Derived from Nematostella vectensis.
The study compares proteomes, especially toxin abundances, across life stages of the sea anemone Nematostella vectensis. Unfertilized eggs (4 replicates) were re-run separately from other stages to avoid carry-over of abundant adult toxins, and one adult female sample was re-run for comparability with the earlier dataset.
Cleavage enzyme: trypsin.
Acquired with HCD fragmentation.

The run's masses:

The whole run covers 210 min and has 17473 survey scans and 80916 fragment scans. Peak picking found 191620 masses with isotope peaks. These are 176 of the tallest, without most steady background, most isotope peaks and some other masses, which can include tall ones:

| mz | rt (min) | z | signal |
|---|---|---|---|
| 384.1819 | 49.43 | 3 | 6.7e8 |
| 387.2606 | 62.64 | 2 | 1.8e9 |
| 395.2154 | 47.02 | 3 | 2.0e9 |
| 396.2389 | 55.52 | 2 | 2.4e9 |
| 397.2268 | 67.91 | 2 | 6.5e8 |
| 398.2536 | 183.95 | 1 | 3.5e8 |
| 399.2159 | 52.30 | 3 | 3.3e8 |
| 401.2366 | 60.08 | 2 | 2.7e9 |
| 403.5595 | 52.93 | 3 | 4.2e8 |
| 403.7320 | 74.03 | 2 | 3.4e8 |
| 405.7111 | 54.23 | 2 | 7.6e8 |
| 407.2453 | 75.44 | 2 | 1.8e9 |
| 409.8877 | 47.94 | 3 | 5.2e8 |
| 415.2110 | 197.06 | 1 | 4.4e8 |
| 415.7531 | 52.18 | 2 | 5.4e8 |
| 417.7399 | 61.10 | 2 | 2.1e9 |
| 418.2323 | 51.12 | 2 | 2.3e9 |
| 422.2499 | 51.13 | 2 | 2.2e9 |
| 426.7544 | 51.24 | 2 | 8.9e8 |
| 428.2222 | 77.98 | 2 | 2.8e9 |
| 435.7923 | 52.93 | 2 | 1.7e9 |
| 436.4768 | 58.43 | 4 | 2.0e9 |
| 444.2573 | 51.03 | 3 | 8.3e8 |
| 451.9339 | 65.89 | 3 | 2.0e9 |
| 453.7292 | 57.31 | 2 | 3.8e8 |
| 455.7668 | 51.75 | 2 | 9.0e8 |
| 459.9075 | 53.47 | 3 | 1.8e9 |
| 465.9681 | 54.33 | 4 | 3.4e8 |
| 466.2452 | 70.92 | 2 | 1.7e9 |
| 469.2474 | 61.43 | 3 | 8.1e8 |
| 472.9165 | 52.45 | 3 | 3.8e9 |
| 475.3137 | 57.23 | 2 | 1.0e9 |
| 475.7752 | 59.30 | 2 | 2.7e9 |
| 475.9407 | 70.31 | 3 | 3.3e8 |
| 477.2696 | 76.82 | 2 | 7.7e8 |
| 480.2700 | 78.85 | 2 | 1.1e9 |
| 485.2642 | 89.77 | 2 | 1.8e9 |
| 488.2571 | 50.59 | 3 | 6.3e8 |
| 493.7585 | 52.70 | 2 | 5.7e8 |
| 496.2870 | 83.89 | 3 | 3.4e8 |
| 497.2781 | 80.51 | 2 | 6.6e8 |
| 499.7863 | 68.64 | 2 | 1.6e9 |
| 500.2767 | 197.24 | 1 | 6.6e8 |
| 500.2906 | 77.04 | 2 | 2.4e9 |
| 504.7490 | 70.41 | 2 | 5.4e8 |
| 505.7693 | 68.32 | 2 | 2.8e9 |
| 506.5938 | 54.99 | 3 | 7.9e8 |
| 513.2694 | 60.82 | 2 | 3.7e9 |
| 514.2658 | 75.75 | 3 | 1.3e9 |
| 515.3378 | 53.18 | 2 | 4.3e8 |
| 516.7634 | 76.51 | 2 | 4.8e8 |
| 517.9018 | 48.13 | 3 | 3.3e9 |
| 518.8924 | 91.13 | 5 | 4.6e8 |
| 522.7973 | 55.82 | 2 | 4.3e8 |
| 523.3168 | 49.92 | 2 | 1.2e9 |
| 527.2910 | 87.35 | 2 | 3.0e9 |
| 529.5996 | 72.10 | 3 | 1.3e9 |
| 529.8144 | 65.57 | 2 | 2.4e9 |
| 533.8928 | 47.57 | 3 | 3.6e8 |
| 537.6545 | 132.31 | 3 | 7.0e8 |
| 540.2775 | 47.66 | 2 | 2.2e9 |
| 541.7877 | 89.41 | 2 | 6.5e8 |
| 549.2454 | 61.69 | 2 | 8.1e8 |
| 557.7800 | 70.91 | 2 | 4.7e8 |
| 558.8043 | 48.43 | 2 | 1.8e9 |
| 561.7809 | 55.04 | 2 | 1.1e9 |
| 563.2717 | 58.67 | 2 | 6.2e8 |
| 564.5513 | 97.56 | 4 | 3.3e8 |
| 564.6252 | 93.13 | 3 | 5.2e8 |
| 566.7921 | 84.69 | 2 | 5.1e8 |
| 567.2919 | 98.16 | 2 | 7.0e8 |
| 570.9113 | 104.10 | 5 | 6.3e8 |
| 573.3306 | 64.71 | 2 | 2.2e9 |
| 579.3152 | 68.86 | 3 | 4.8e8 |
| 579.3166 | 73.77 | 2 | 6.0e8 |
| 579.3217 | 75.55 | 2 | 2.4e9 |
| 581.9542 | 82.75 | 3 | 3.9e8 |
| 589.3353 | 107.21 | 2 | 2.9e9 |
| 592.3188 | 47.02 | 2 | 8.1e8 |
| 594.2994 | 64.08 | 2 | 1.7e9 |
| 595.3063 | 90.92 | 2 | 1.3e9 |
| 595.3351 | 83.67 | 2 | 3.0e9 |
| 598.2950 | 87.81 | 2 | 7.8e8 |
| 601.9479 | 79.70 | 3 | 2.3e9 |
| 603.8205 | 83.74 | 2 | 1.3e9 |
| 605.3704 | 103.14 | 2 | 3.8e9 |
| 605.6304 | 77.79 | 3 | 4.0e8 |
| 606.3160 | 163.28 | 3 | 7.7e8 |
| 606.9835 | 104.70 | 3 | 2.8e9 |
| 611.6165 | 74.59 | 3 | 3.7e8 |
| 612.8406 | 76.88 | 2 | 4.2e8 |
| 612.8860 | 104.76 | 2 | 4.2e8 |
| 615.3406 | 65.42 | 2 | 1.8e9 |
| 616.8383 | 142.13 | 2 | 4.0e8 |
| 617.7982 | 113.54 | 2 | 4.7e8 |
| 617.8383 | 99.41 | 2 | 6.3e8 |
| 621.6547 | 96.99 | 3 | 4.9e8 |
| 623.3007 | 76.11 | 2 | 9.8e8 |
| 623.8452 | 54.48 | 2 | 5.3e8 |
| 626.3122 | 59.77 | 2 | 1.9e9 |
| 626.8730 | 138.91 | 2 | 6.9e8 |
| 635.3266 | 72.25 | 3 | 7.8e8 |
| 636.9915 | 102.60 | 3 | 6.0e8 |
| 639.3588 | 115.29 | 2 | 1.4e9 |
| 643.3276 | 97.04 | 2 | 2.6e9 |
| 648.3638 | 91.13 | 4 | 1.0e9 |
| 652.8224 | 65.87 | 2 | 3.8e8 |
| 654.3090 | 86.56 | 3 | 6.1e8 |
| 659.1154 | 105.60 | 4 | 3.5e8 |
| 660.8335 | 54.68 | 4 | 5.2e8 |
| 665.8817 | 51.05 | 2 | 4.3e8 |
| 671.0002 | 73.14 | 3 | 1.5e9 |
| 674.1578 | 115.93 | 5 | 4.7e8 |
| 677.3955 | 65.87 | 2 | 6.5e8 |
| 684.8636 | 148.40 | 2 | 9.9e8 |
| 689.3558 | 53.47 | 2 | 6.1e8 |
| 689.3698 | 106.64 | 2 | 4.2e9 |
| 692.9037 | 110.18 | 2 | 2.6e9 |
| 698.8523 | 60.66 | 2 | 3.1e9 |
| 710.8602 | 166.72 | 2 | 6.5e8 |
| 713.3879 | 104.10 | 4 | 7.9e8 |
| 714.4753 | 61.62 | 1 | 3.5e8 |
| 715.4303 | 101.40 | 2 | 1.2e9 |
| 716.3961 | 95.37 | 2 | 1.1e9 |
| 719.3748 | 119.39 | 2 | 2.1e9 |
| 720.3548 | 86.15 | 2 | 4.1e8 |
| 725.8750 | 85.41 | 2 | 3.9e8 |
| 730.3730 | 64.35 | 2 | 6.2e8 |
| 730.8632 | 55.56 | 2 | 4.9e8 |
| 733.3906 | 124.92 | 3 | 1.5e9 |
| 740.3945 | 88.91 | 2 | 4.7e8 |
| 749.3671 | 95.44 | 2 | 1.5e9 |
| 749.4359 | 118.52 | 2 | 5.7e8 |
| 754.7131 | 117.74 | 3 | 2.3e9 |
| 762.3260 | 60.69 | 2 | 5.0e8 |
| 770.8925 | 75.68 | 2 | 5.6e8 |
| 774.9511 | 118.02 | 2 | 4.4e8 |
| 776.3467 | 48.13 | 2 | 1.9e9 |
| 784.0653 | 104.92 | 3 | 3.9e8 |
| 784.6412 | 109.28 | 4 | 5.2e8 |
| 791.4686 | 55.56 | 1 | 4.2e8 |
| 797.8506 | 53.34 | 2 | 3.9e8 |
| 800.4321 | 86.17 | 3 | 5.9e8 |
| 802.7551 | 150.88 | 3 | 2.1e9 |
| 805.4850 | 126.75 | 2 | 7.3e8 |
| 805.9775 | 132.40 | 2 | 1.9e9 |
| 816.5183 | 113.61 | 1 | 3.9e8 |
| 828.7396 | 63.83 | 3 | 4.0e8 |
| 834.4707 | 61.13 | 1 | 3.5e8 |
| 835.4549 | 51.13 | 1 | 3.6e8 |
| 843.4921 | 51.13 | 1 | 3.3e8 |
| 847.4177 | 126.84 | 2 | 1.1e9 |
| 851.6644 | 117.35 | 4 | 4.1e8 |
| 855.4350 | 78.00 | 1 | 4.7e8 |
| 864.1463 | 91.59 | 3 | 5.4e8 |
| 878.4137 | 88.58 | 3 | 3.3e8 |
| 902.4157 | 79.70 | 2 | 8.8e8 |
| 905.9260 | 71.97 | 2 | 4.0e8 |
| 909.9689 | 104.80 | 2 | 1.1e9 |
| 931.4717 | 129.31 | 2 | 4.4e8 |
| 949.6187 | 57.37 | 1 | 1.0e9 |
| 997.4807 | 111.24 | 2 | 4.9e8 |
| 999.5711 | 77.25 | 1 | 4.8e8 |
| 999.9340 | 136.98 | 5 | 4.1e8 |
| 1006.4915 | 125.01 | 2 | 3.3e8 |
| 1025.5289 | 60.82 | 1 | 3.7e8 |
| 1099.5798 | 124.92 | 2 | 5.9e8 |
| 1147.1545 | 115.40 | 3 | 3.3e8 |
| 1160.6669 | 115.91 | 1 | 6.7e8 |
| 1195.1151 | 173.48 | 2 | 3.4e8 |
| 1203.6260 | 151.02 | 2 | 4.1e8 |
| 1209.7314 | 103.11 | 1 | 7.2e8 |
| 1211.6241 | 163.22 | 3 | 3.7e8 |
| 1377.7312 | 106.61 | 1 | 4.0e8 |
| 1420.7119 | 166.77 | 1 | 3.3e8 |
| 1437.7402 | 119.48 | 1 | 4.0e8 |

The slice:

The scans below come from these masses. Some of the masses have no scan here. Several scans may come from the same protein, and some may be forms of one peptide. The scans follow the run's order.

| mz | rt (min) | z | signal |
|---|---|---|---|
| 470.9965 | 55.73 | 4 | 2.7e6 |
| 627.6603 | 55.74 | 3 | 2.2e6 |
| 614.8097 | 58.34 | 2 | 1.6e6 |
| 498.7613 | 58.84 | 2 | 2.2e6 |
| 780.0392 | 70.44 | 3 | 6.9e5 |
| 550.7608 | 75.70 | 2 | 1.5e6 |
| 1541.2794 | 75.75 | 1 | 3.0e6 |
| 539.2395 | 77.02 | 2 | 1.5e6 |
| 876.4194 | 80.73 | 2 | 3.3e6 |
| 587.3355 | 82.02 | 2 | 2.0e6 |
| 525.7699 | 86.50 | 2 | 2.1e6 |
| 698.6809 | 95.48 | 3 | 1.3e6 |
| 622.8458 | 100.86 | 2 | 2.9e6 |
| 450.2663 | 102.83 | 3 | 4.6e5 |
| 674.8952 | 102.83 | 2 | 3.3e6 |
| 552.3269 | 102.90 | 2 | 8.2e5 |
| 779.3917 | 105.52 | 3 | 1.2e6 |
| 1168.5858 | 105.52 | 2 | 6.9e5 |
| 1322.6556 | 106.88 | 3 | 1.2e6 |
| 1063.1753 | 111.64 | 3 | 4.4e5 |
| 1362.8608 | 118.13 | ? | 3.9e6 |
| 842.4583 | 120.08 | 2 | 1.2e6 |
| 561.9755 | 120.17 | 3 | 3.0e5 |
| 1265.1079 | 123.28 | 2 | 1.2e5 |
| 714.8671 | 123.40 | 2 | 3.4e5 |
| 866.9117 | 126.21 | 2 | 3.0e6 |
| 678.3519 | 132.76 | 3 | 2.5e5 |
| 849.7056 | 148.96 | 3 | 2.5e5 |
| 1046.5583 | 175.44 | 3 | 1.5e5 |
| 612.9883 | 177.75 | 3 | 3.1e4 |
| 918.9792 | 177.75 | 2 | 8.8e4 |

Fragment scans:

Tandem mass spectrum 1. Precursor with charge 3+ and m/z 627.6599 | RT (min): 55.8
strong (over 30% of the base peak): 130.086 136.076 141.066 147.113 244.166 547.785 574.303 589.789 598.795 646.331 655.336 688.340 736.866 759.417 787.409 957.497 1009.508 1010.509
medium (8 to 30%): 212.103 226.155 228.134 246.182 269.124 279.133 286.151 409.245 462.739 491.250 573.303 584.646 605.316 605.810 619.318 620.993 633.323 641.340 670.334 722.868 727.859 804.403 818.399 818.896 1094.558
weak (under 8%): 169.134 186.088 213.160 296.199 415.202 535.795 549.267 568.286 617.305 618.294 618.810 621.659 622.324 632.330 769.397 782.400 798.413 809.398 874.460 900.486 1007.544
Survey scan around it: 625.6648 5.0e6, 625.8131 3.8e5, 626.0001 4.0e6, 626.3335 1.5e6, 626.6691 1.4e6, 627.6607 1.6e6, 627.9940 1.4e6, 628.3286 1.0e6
What it could be:
- ERPAYAVHGNTLYYVK (prob. 99%)
Ions assigned:
- b13(2+), 736.87
- b7, 787.41
- immonium Y, 136.08
- y1, 147.11
- b11(2+), 598.80
- b12-H2O(2+), 646.33
- b6, 688.34
- y9(2+), 547.79
- b11-H2O(2+), 589.79
- y1-NH3, 130.09
- b12(2+), 655.34
- y8, 957.50
- a7, 759.42
- y2, 246.18
- b8(2+), 462.74
- b14(2+) 13C, 818.90
- b9(2+), 491.25
- b14(2+), 818.40
- b2, 286.15
- b2-NH3, 269.12
- y9, 1094.56
- y3, 409.25
- b6-H2O, 670.33
- y15(3+), 584.65
- b13-H2O(2+), 727.86
- y14(2+), 798.41
- b14-H2O(2+), 809.40
- y7, 900.49
- b5, 617.31
- precursor-H2O(3+), 621.66
- b7-H2O, 769.40

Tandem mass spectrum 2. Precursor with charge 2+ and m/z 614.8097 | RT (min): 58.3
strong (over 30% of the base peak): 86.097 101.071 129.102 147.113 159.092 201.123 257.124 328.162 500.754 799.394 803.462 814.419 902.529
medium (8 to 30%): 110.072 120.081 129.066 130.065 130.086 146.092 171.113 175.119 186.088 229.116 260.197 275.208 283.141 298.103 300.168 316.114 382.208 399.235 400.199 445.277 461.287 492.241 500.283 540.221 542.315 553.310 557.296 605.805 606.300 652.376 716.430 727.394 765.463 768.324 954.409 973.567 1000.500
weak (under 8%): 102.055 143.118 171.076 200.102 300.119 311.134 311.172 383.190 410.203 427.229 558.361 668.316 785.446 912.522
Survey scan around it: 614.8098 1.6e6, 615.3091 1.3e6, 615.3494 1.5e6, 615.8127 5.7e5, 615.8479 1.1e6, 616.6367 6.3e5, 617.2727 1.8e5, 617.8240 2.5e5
What it could be:
- DLWSHEWKK (prob. 99%)
Ions assigned:
- immonium W, 159.09
- a2, 201.12
- y1-H2O, 129.10
- y1, 147.11
- immonium L/I, 86.10
- y7(2+), 500.75
- y6, 814.42
- y1-NH3, 130.09
- y7, 1000.50
- b6, 768.32
- b2, 229.12
- immonium H, 110.07
- y5, 727.39
- precursor-NH3(2+), 606.30
- y3, 461.29
- y7-NH3(2+), 492.24
- y8(2+), 557.30
- y2, 275.21
- b7, 954.41
- WSHE internal, 540.22
- precursor-H2O(2+), 605.81
- immonium E, 102.06

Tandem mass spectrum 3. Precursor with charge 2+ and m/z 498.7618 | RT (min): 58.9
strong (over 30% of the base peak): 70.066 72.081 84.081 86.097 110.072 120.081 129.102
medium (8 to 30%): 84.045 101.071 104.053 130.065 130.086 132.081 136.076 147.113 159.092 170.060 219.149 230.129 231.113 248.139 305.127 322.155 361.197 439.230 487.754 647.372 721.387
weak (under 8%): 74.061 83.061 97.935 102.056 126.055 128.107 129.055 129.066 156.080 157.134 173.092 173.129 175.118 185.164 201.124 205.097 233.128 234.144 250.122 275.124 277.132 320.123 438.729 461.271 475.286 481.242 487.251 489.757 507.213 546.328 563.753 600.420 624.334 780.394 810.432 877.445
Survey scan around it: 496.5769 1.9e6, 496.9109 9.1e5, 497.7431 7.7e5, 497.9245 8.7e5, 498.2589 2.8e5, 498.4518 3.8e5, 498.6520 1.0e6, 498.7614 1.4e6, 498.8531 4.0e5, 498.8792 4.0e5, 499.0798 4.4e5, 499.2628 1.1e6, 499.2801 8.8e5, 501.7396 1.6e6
What it could be:
- WYTAISQK (prob. 99%)
Ions assigned:
- immonium L/I, 86.10
- y1-H2O, 129.10
- immonium K-NH3, 84.08
- immonium W, 159.09
- y6, 647.37
- y1, 147.11
- a2, 322.16
- immonium Q, 101.07
- immonium Q-NH3, 84.05
- y1-NH3, 130.09
- immonium Y, 136.08
- y5, 546.33
- immonium T, 74.06
- precursor-H2O(2+), 489.76
- y7, 810.43
- y4, 475.29

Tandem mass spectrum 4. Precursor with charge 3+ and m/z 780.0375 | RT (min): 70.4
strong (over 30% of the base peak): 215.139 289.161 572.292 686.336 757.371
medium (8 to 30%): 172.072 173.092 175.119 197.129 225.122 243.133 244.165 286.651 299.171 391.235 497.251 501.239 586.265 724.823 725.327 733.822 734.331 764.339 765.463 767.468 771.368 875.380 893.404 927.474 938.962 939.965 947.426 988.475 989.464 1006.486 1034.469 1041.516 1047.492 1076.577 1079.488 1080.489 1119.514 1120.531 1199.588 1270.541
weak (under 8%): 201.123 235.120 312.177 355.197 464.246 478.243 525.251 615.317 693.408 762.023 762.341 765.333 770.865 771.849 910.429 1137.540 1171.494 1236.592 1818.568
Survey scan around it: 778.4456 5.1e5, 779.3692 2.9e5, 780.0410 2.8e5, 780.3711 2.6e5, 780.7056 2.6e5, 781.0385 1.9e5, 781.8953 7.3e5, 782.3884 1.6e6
What it could be:
- ELGC[Carbamidomethyl]PHAQLMGTNGLANPYHR at M+2 (prob. 99%)
Ions assigned:
- y6, 757.37
- y4, 572.29
- a2, 215.14
- y5, 686.34
- y1, 175.12
- y9, 1041.52
- b14-NH3(2+), 725.33
- b14-H2O(2+), 724.82
- b9-NH3, 989.46
- b10-H2O, 1119.51
- y17(2+), 938.96
- b9-H2O, 988.48
- y8, 927.47
- b9, 1006.49
- y11, 1199.59
- NG internal, 172.07
- b8-H2O, 875.38
- y19(2+), 1047.49
- b14(2+), 733.82
- LAN internal, 299.17
- b2, 243.13
- b2-H2O, 225.12
- b8, 893.40
- y4(2+), 286.65
- y2, 312.18
- PH internal, 235.12
- y8(2+), 464.25
- b7, 765.33

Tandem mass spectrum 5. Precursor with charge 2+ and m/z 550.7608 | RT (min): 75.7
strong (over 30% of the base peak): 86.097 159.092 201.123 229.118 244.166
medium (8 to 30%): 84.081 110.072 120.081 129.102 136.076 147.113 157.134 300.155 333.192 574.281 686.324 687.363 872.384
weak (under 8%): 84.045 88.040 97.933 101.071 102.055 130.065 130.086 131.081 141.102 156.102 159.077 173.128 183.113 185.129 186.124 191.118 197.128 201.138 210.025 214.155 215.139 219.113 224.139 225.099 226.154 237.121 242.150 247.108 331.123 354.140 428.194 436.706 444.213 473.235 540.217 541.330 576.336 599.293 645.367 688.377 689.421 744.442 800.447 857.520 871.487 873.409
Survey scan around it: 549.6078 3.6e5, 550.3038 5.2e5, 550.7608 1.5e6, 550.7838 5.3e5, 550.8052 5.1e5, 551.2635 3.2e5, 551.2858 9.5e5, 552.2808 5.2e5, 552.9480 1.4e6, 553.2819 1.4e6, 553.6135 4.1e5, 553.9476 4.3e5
Against scan 2, the neutral mass is about 128.10 Da lighter. Shared peaks include that scan's b2 and y1. Moved by the same mass, divided by the ion's charge: that scan's y3 to 333.19 (y2 here), y5 to 599.29 (y4 here), y6 to 686.32 (y5 here), y7(2+) to 436.71 (y6(2+) here).
What it could be:
- DLWSHEWK (prob. 99%)
Ions assigned:
- a2, 201.12
- immonium L/I, 86.10
- immonium W, 159.09
- b2, 229.12
- y1-H2O, 129.10
- immonium K-NH3, 84.08
- y1, 147.11
- y5, 686.32
- immonium H, 110.07
- y2, 333.19
- y1-NH3, 130.09
- y6(2+), 436.71
- immonium E-H2O, 84.05
- immonium E, 102.06
- SHE internal, 354.14
- WSHE internal, 540.22
- y4, 599.29
- a1, 88.04
- y6-NH3(2+), 428.19
- SH internal, 225.10

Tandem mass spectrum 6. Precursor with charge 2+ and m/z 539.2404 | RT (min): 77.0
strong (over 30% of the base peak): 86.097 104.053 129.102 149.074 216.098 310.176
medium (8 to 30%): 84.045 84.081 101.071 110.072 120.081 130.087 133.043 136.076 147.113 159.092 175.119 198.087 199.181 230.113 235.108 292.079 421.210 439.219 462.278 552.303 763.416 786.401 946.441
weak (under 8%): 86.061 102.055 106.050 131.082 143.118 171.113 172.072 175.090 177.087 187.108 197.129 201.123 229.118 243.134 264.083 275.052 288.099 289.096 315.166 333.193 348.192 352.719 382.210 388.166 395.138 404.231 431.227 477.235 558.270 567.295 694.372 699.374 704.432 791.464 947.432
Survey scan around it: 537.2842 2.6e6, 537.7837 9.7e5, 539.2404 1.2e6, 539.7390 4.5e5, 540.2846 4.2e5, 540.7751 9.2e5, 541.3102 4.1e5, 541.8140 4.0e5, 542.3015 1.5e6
What it could be:
- MC[Carbamidomethyl]SFLEYK (prob. 99%)
Ions assigned:
- immonium L/I, 86.10
- immonium M, 104.05
- y1-H2O, 129.10
- y2, 310.18
- y6, 786.40
- y1, 147.11
- immonium Y, 136.08
- immonium F, 120.08
- immonium K-NH3, 84.08
- y7, 946.44
- y4, 552.30
- b2, 292.08
- y3, 439.22
- immonium E-H2O, 84.05
- immonium C(cam), 133.04
- y1-NH3, 130.09
- y3-H2O, 421.21
- SF internal, 235.11
- a2, 264.08
- y5, 699.37
- LE internal, 243.13
- C[Carbamidomethyl]SF internal, 395.14
- SFL internal, 348.19
- immonium E, 102.06
- SFLE internal, 477.24

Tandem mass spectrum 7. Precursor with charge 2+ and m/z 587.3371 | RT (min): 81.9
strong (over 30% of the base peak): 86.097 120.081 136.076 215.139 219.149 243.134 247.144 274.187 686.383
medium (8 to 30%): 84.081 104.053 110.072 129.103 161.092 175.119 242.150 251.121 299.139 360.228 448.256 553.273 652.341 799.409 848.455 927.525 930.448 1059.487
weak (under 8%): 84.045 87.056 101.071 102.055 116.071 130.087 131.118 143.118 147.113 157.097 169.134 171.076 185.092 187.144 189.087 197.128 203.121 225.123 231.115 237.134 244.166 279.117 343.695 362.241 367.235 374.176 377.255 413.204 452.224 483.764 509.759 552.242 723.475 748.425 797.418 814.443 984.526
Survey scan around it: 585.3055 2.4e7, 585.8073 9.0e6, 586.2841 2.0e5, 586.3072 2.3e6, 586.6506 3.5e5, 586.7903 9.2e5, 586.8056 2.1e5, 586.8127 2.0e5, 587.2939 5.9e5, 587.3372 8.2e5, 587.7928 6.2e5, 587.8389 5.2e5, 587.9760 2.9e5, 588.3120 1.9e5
What it could be:
- FVLQPVTDVR (prob. 98%)
Ions assigned:
- immonium L/I, 86.10
- y6, 686.38
- b2, 247.14
- a2, 219.15
- immonium F, 120.08
- y2, 274.19
- LQ internal, 242.15
- y1, 175.12
- y8, 927.53
- b3, 360.23
- y7, 814.44
- y6(2+), 343.70
- immonium Q-NH3, 84.05
- y7-NH3, 797.42
- immonium Q, 101.07
- PV-CO internal, 169.13
- PV internal, 197.13
- PVTD internal, 413.20

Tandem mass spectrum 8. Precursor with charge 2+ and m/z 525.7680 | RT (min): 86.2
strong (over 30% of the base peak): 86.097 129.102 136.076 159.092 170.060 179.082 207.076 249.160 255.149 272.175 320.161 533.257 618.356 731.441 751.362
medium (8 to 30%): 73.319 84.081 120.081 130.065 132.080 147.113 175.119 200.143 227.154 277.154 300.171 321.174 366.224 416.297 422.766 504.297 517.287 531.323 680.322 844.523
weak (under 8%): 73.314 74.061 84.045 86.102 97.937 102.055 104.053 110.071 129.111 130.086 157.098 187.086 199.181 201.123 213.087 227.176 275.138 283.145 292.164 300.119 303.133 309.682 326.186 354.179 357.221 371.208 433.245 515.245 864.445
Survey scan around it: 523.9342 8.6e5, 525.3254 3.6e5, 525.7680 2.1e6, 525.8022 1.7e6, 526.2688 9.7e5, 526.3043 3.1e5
What it could be:
- WLAFPDSSK (prob. 99%)
Ions assigned:
- immonium L/I, 86.10
- a2, 272.18
- immonium W, 159.09
- y7, 751.36
- y5, 533.26
- y1-H2O, 129.10
- immonium F, 120.08
- b2, 300.17
- immonium K-NH3, 84.08
- y6, 680.32
- y1, 147.11
- y3, 321.17
- y1-NH3, 130.09
- b3, 371.21
- y8, 864.45
- y5-H2O, 515.25
- PDS internal, 300.12

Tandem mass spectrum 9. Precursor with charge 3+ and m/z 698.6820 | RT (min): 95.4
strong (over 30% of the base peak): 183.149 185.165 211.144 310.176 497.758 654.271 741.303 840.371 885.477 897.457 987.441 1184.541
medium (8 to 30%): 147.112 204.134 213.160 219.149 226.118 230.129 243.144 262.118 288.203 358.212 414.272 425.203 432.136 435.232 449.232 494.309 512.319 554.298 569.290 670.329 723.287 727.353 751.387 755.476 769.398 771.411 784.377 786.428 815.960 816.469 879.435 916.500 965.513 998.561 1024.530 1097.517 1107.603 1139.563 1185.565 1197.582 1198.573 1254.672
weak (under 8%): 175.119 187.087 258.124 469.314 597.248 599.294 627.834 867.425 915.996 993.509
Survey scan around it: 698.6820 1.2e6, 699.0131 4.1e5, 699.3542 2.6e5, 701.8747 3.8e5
What it could be:
- GINFHTVQPLFVSGGDDYK (prob. 99%)
Ions assigned:
- y7, 741.30
- b8, 897.46
- y9, 987.44
- y8, 840.37
- y6, 654.27
- PL-CO internal, 183.15
- y2, 310.18
- b9(2+), 497.76
- PL internal, 211.14
- b10, 1107.60
- b10(2+), 554.30
- y1, 147.11
- b7-H2O, 751.39
- b7, 769.40
- b6, 670.33
- y3, 425.20
- PLF internal, 358.21
- b11, 1254.67
- QP internal, 226.12
- b8(2+), 449.23
- y11, 1197.58
- NF internal, 262.12
- y7-H2O, 723.29
- b11(2+), 627.83
- y11(2+), 599.29
- y5, 597.25

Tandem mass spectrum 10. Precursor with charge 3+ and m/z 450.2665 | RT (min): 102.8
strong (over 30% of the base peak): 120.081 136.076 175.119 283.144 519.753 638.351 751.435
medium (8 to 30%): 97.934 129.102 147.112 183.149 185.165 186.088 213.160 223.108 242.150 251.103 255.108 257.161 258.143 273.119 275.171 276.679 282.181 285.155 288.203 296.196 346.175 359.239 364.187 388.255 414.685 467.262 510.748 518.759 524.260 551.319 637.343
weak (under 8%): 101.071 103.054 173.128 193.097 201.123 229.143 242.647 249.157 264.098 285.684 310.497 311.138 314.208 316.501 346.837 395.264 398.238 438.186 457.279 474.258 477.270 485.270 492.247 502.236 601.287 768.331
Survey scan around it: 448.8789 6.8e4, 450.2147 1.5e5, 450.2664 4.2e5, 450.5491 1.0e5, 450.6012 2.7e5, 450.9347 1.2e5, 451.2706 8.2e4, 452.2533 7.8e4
What it could be:
- LVGQSIISYLQK (prob. 99%)
Ions assigned:
- immonium Y, 136.08
- y5, 638.35
- y6, 751.44
- a2, 185.17
- y1-H2O, 129.10
- y2-NH3, 258.14
- y3, 388.26
- y2-H2O, 257.16
- b2, 213.16
- ISY internal, 364.19
- y2, 275.17
- y4, 551.32
- b5-H2O, 467.26
- SII-H2O internal, 296.20
- GQS-H2O internal, 255.11
- ISY-H2O internal, 346.18
- y1, 147.11
- GQS internal, 273.12
- VGQ internal, 285.16
- SII internal, 314.21
- b4, 398.24
- b5, 485.27
- a5, 457.28
- immonium Q, 101.07
- IISY internal, 477.27
- SYLQ internal, 492.25

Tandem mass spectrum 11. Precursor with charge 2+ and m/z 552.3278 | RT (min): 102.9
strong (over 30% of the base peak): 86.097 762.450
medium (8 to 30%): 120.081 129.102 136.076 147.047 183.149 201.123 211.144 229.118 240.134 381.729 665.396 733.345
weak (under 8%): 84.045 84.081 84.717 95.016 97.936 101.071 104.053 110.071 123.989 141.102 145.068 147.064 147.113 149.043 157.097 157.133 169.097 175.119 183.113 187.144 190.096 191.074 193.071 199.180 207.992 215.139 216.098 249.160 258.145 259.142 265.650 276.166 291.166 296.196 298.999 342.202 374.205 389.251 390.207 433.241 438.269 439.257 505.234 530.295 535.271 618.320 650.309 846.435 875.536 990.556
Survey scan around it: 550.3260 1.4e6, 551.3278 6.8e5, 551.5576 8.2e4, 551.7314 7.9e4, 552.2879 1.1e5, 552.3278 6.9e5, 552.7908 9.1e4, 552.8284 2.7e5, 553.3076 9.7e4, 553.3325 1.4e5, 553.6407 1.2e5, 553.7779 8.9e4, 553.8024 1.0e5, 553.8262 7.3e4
What it could be:
- LDLPIYITR (prob. 99%)
Ions assigned:
- immonium L/I, 86.10
- y6, 762.45
- b2, 229.12
- y6(2+), 381.73
- LP-CO internal, 183.15
- LP internal, 211.14
- y5, 665.40
- a2, 201.12
- immonium Y, 136.08
- y1, 175.12
- IT-CO internal, 187.14
- y7(2+), 438.27
- y7, 875.54
- y2, 276.17
- y3, 389.25
- IT internal, 215.14
- b3, 342.20
- PIY internal, 374.21
- y8, 990.56
- b4, 439.26
- y2-NH3, 259.14

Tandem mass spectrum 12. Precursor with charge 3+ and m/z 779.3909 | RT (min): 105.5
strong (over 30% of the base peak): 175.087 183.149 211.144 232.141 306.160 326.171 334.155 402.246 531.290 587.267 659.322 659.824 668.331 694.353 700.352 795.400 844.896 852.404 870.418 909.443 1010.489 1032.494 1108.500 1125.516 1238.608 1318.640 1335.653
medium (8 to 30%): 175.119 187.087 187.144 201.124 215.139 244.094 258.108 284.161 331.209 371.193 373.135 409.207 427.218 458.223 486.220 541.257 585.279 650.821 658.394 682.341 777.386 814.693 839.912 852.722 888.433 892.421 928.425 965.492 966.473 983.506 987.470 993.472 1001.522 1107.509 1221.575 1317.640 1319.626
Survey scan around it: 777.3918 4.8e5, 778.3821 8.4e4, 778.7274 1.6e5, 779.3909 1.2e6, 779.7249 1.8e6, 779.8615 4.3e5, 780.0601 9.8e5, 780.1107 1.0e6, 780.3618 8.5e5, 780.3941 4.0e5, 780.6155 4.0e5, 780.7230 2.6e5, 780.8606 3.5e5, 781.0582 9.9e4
What it could be:
- LTDQELSTLPLDTNTYEAVGR (prob. 99%)
Ions assigned:
- y10, 1125.52
- y6, 694.35
- y12(2+), 668.33
- PLD internal, 326.17
- y12, 1335.65
- y7, 795.40
- LP-CO internal, 183.15
- y2, 232.14
- y12-NH3(2+), 659.82
- y5, 531.29
- y8, 909.44
- y12-H2O(2+), 659.32
- y9, 1010.49
- y4, 402.25
- b5, 587.27
- y10-NH3, 1108.50
- y12-H2O 13C, 1318.64
- b6, 700.35
- b8-H2O, 870.42
- LP internal, 211.14
- y11, 1238.61
- b9-H2O, 983.51
- y12-H2O, 1317.64
- y1, 175.12
- DQ internal, 244.09
- PLDT internal, 427.22
- y10-H2O, 1107.51
- y9-NH3, 993.47
- a2, 187.14
- b8, 888.43
- b2, 215.14
- LS internal, 201.12
- y3, 331.21
- y11-NH3, 1221.58
- y8-NH3, 892.42
- b9, 1001.52
- b4, 458.22
- DQE internal, 373.14
- QE internal, 258.11
- b6-H2O, 682.34
- DQEL internal, 486.22
- QEL internal, 371.19
- y7-H2O, 777.39

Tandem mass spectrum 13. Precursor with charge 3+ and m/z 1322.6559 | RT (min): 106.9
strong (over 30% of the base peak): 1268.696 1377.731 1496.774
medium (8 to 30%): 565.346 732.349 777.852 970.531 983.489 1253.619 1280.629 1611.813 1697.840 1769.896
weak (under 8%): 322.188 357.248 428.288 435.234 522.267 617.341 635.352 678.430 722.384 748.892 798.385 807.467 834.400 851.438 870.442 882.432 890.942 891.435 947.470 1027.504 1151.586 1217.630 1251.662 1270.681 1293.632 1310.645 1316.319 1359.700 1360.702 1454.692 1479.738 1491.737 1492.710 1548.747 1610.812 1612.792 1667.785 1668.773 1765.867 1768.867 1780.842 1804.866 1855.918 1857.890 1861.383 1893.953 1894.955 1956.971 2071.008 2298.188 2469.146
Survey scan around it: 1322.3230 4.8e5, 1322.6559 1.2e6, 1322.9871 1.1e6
What it could be:
- TPVHSLSFNPAENC[Carbamidomethyl]ILLN[Deamidated]TSASNPENSVYELHAIPK at M+1 (prob. 85%)
Ions assigned:
- y13, 1496.77
- b9, 983.49
- y15, 1697.84
- b12, 1280.63
- y5, 565.35
- y8, 970.53
- y14 13C, 1611.81
- b14(2+), 777.85
- b16-NH3(2+), 882.43
- y3, 357.25
- y14, 1610.81
- b6, 635.35
- b17 13C, 1894.96
- y17, 1855.92
- b34(2+), 1861.38
- b6-H2O, 617.34
- y13(2+), 748.89
- b8-H2O, 851.44
- b4, 435.23
- y4, 428.29
- y16, 1768.87
- b7, 722.38
- b17, 1893.95
- b15(2+), 834.40
- b16, 1780.84
- y27(2+), 1491.74
- y18, 1956.97
- b15, 1667.79
- y7, 807.47
- y11, 1270.68
- precursor-H2O(3+), 1316.32
- b11, 1151.59
- b23, 2469.15
- b33(2+), 1804.87
- y21, 2298.19
- b17(2+), 947.47
- b16(2+), 890.94
- y6, 678.43
- LHA internal, 322.19
- b5, 522.27
- y19-H2O(2+), 1027.50
- y32(2+), 1765.87
- y13-NH3, 1479.74
- y28(2+), 1548.75

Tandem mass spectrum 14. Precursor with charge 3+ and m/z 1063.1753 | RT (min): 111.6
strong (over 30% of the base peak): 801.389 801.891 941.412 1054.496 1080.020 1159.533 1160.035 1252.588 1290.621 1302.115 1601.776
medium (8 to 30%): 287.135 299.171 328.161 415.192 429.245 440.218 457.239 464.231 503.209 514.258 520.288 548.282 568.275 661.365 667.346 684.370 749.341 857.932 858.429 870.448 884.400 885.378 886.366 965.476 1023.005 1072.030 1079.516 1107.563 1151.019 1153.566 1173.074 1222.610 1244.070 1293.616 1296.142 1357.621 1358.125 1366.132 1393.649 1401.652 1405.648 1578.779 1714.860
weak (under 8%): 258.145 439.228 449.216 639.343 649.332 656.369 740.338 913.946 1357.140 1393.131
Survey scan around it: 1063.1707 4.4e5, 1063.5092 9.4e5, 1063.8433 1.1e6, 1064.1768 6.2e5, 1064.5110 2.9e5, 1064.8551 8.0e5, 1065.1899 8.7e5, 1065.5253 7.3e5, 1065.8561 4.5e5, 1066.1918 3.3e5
What it could be:
- GISQAQVWC[Carbamidomethyl]NNSQLPVDHVLGGSFESAMR (prob. 99%)
Ions assigned:
- y22(2+), 1252.59
- y15, 1601.78
- y9, 941.41
- y21(2+) 13C, 1160.04
- y10, 1054.50
- y15(2+) 13C, 801.89
- y15(2+), 801.39
- y23(2+), 1302.12
- y21(2+), 1159.53
- y20(2+) 13C, 1080.02
- y12, 1290.62
- y24-NH3(2+) 13C, 1358.13
- y11, 1153.57
- b7, 684.37
- y25(2+), 1401.65
- b5, 457.24
- y13, 1405.65
- y4, 464.23
- y8, 884.40
- y22-NH3(2+), 1244.07
- y20(2+), 1079.52
- y16(2+) 13C, 858.43
- y24(2+), 1366.13
- y24-NH3(2+), 1357.62
- b7-NH3, 667.35
- PVDHV internal, 548.28
- y21-NH3(2+), 1151.02
- y16, 1714.86
- y16(2+), 857.93
- b6-NH3, 568.28
- y18(2+), 965.48
- SQA internal, 287.14
- QAQ internal, 328.16
- AQV internal, 299.17
- b8, 870.45
- a5, 429.25
- b5-NH3, 440.22
- SQAQ internal, 415.19
- PVDHVL internal, 661.37
- b3, 258.15
- y6, 740.34
- b5-H2O, 439.23
- PVDH internal, 449.22
- y24-H2O(2+), 1357.14
- y25-NH3(2+), 1393.13
- a7, 656.37

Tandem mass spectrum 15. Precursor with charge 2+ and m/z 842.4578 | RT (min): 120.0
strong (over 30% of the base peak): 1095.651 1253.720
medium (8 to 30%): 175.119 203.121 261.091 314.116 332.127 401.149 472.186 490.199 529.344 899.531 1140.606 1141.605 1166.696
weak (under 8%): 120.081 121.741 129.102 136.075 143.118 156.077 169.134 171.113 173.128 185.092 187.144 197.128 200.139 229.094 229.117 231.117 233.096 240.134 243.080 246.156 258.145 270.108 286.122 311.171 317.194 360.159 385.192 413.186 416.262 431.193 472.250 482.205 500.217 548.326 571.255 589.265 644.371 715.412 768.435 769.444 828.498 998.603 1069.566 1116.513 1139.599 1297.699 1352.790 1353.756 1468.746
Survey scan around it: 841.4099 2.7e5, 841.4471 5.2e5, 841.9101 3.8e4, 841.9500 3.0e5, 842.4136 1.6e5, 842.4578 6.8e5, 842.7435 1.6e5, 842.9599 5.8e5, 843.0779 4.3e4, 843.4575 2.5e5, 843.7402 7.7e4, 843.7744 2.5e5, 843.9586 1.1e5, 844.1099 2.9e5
What it could be:
- EMAVSAPVAIADIVAAR (prob. 99%)
Ions assigned:
- y11, 1095.65
- y13, 1253.72
- b3, 332.13
- b2, 261.09
- b3-H2O, 314.12
- y12, 1166.70
- y9, 899.53
- y5, 529.34
- y1, 175.12
- y11(2+), 548.33
- y7, 715.41
- a2, 233.10
- b4-H2O, 413.19
- AVS-H2O internal, 240.13
- y14, 1352.79
- AV internal, 171.11
- y2, 246.16
- PV internal, 197.13
- b5-H2O, 500.22
- y8, 828.50
- y10, 998.60
- PV-CO internal, 169.13
- b4, 431.19
- b6-H2O, 571.26
- AVS internal, 258.15
- b2-H2O, 243.08
- y4, 416.26
- b6, 589.27
- y6, 644.37
- AV-CO internal, 143.12
- y3, 317.19
- DI internal, 229.12

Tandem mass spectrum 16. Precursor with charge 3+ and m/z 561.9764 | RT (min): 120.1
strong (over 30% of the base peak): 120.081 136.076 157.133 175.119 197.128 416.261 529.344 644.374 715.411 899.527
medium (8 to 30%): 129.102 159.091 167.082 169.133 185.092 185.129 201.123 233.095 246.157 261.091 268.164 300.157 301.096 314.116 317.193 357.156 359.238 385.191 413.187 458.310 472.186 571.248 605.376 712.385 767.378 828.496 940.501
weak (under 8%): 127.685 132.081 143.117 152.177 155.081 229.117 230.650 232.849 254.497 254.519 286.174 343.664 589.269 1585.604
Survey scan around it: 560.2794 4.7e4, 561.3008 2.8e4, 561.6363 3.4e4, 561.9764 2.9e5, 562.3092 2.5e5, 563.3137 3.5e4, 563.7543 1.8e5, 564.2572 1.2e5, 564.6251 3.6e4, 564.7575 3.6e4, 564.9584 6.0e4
The same neutral mass as scan 15, in a different charge state and at about the same time. The peaks in common include scan 15's y2, y3, y4, y5, y6, y7, y8 and y9.
What it could be:
- EMAVSAPVAIADIVAAR (prob. 99%)
Ions assigned:
- y7, 715.41
- y6, 644.37
- y4, 416.26
- y1, 175.12
- y5, 529.34
- AI-CO internal, 157.13
- PV internal, 197.13
- y9, 899.53
- APV internal, 268.16
- AI internal, 185.13
- y8, 828.50
- y3, 317.19
- a2, 233.10
- DI-CO internal, 201.12
- PV-CO internal, 169.13
- b4-H2O, 413.19
- b3-H2O, 314.12
- IAD internal, 300.16
- b8-H2O, 767.38
- y2, 246.16
- b2, 261.09
- b6, 589.27
- DI internal, 229.12

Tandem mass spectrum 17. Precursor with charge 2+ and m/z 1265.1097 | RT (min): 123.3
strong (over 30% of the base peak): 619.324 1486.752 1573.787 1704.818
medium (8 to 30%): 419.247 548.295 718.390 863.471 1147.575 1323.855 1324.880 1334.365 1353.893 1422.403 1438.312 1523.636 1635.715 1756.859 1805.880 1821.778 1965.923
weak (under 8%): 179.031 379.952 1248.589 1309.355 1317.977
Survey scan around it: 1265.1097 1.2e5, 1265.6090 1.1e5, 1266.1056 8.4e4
What it could be:
- IVYSTC[Carbamidomethyl]TMSPIENESVVAEMLR (prob. 90%)
Ions assigned:
- y13, 1486.75
- y14, 1573.79
- y15, 1704.82
- y5, 619.32
- y10, 1147.58
- y16, 1805.88
- y6, 718.39
- y17, 1965.92
- y3, 419.25
- y4, 548.30

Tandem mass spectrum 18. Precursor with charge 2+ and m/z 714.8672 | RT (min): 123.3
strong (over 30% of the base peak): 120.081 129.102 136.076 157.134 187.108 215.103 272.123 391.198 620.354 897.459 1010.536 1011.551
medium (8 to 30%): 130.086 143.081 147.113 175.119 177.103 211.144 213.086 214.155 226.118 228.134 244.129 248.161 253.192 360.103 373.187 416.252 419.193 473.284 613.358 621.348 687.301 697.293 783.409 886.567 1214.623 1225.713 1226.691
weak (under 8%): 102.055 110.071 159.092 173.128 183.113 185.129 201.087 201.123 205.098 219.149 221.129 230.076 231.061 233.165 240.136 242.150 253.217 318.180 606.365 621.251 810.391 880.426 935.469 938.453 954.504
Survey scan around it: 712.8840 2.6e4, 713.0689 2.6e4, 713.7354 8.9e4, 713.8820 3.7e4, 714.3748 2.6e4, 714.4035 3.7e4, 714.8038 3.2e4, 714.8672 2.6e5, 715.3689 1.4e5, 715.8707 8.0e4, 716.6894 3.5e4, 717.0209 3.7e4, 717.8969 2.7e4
What it could be:
- DVGFINYFGLQR (prob. 99%)
Ions assigned:
- y7, 897.46
- a2, 187.11
- immonium F, 120.08
- b3, 272.12
- y8, 1010.54
- b2, 215.10
- a4, 391.20
- immonium Y, 136.08
- y5, 620.35
- b4, 419.19
- y10, 1214.62
- a3, 244.13
- y6, 783.41
- y4, 473.28
- IN internal, 228.13
- y1, 175.12
- LQ-CO internal, 214.16
- GF-CO internal, 177.10
- GF internal, 205.10
- b8-H2O, 938.45
- LQ internal, 242.15
- y7-NH3, 880.43
- GFI internal, 318.18

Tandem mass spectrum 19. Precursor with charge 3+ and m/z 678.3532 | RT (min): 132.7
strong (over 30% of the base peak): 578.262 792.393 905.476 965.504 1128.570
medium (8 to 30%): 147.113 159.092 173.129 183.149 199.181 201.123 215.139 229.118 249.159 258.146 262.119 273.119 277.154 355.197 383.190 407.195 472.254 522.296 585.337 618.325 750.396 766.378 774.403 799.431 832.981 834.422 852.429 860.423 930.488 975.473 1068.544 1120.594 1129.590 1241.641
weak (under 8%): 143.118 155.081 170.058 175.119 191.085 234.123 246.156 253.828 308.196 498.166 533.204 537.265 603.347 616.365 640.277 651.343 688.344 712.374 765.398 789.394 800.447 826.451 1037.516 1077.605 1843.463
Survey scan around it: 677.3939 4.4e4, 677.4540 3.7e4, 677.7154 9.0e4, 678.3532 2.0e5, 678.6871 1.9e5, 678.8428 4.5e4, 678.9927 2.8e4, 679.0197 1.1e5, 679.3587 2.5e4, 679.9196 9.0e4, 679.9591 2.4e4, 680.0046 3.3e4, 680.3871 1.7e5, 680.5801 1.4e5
What it could be:
- NFDKLSFLYLITGNMEK (prob. 99%)
Ions assigned:
- y7, 792.39
- y5, 578.26
- b8, 965.50
- b9, 1128.57
- y8, 905.48
- LS-CO internal, 173.13
- LS internal, 201.12
- LY-CO internal, 249.16
- y3, 407.20
- y1, 147.11
- b7, 852.43
- y9, 1068.54
- TGN internal, 273.12
- IT internal, 215.14
- b10, 1241.64
- y2-H2O, 258.15
- LY internal, 277.15
- b7-H2O, 834.42
- b2, 262.12
- b5, 618.33
- a2, 234.12

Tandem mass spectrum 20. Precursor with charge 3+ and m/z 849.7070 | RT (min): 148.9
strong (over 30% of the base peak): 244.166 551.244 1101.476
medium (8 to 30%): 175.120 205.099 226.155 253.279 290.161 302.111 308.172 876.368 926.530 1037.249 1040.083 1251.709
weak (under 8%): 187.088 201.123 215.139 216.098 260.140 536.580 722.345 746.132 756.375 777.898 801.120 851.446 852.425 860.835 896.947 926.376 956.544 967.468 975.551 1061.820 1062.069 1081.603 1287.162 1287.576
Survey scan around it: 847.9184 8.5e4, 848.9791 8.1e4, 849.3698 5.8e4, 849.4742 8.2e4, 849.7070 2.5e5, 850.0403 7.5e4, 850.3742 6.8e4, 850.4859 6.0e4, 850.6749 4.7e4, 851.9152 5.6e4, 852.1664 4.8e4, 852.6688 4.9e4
What it could be:
- WDYFVFSQWWPQSQC[Carbamidomethyl]YYR at M+1 (prob. 90%)
Ions assigned:
- y8, 1101.48
- y8(2+), 551.24
- y6, 876.37
- b2, 302.11
- y1, 175.12
- y9, 1287.58

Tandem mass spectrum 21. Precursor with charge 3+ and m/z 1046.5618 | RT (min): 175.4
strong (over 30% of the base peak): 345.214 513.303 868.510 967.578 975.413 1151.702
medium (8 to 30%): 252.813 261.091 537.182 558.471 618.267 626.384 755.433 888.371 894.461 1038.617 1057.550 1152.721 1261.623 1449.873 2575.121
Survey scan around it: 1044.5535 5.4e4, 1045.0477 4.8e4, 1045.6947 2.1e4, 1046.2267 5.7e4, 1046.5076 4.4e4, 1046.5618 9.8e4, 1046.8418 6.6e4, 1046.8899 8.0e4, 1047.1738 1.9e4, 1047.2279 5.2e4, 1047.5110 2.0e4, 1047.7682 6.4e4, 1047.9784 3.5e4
What it could be:
- MEIDEQAASPVFQQINAILAVLELPAPTK at M+1 (prob. 90%)
Ions assigned:
- y5, 513.30
- y3, 345.21
- y8, 868.51
- y9, 967.58
- y11, 1151.70
- b9, 975.41
- y6, 626.38
- y14, 1449.87
- y7, 755.43
- y10, 1038.62
- b8, 888.37
- b2, 261.09

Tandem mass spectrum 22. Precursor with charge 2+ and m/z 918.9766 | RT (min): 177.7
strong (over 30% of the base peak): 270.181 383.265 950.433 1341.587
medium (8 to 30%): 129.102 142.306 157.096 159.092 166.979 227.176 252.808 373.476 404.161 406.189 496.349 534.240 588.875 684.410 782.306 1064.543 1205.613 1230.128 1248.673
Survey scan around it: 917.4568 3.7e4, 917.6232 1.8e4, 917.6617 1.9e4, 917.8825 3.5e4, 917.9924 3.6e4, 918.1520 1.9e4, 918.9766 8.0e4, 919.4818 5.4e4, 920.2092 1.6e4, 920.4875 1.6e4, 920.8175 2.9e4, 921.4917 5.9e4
What it could be:
- [Carbamyl]-LLLLDYLTSEVQAC[Carbamidomethyl]R (prob. 90%)
Ions assigned:
- b3, 383.27
- b2, 270.18
- y8, 950.43
- y11, 1341.59
- a1, 129.10
- y3, 406.19
- y4, 534.24
- b4, 496.35
- LL internal, 227.18
- b1, 157.10

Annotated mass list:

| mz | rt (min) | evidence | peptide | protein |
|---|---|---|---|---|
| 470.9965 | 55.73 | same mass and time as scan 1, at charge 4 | ERPAYAVHGNTLYYVK | Coatomer subunit alpha (A7S9A4) |
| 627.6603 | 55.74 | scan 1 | ERPAYAVHGNTLYYVK | Coatomer subunit alpha (A7S9A4) |
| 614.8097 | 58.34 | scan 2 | DLWSHEWKK | Uncharacterized protein (A7RJ98) |
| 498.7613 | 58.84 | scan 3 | WYTAISQK | AP complex subunit sigma (A7RTE2) |
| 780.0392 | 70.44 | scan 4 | ELGC[Carbamidomethyl]PHAQLMGTNGLANPYHR at M+2 | Protein FAM98A (A7SIL8) |
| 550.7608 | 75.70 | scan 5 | DLWSHEWK | Uncharacterized protein (A7RJ98) |
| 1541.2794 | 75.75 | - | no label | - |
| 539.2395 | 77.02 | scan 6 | MC[Carbamidomethyl]SFLEYK | AP complex subunit sigma (A7RTE2) |
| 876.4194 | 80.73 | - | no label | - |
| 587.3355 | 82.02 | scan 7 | FVLQPVTDVR | Prefoldin subunit 1 (A7RPP3) |
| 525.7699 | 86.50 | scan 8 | WLAFPDSSK | Uncharacterized protein (A7RJ98) |
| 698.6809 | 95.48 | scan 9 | GINFHTVQPLFVSGGDDYK | Coatomer subunit alpha (A7S9A4) |
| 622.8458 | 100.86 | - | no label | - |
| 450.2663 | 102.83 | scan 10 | LVGQSIISYLQK | Coatomer subunit alpha (A7S9A4) |
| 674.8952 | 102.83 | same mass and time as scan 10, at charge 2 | LVGQSIISYLQK | Coatomer subunit alpha (A7S9A4) |
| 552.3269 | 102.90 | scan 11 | LDLPIYITR | Coatomer subunit alpha (A7S9A4) |
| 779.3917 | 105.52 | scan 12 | LTDQELSTLPLDTNTYEAVGR | Prefoldin subunit 1 (A7RPP3) |
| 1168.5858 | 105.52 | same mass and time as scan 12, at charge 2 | LTDQELSTLPLDTNTYEAVGR | Prefoldin subunit 1 (A7RPP3) |
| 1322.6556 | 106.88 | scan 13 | TPVHSLSFNPAENC[Carbamidomethyl]ILLN[Deamidated]TSASNPENSVYELHAIPK at M+1 | Coatomer subunit alpha (A7S9A4) |
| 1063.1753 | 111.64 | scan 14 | GISQAQVWC[Carbamidomethyl]NNSQLPVDHVLGGSFESAMR | Coatomer subunit alpha (A7S9A4) |
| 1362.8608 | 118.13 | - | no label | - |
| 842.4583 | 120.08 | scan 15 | EMAVSAPVAIADIVAAR | Protein FAM98A (A7SIL8) |
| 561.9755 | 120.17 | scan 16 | EMAVSAPVAIADIVAAR | Protein FAM98A (A7SIL8) |
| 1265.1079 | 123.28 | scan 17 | IVYSTC[Carbamidomethyl]TMSPIENESVVAEMLR | tRNA (cytosine(34)-C(5))-methyltransferase (A7SAM8) |
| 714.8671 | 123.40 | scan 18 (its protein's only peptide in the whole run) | DVGFINYFGLQR | Pseudouridylate synthase 7 homolog (A7T011) (rests on one peptide) |
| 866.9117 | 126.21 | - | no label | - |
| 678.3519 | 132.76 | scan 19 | NFDKLSFLYLITGNMEK | Coatomer subunit alpha (A7S9A4) |
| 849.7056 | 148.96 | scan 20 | WDYFVFSQWWPQSQC[Carbamidomethyl]YYR at M+1 | Uncharacterized protein (A7RJ98) |
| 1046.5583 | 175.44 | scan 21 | MEIDEQAASPVFQQINAILAVLELPAPTK at M+1 | Protein FAM98A (A7SIL8) |
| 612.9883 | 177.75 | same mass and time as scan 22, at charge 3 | [Carbamyl]-LLLLDYLTSEVQAC[Carbamidomethyl]R | Protein FAM98A (A7SIL8) |
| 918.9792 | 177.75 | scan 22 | [Carbamyl]-LLLLDYLTSEVQAC[Carbamidomethyl]R | Protein FAM98A (A7SIL8) |

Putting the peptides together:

- Scans 1, 9, 10, 11, 13, 14 and 19: 7 peptides of Coatomer subunit alpha (NEMVEDRAFT_v1g187173, A7S9A4). These scans cover residues 56-74, 324-339, 366-401, 567-575, 623-634, 702-718 and 913-941 of its 1224 residues.
- Scans 2, 5, 8 and 20: 4 peptides of Uncharacterized protein (NEMVEDRAFT_v1g238706, A7RJ98). These scans cover residues 27-44, 112-120 and 125-133 of its 249 residues.
- Scans 3 and 6: 2 peptides of AP complex subunit sigma (NEMVEDRAFT_v1g92832, A7RTE2). These scans cover residues 17-24 and 44-51 of its 150 residues.
- Scans 4, 15, 16, 21 and 22: 4 peptides of Protein FAM98A (NEMVEDRAFT_v1g212843, A7SIL8). These scans cover residues 80-115, 125-153 and 249-265 of its 358 residues.
- Scans 7 and 12: 2 peptides of Prefoldin subunit 1 (NEMVEDRAFT_v1g88977, A7RPP3). These scans cover residues 35-55 and 57-66 of its 109 residues.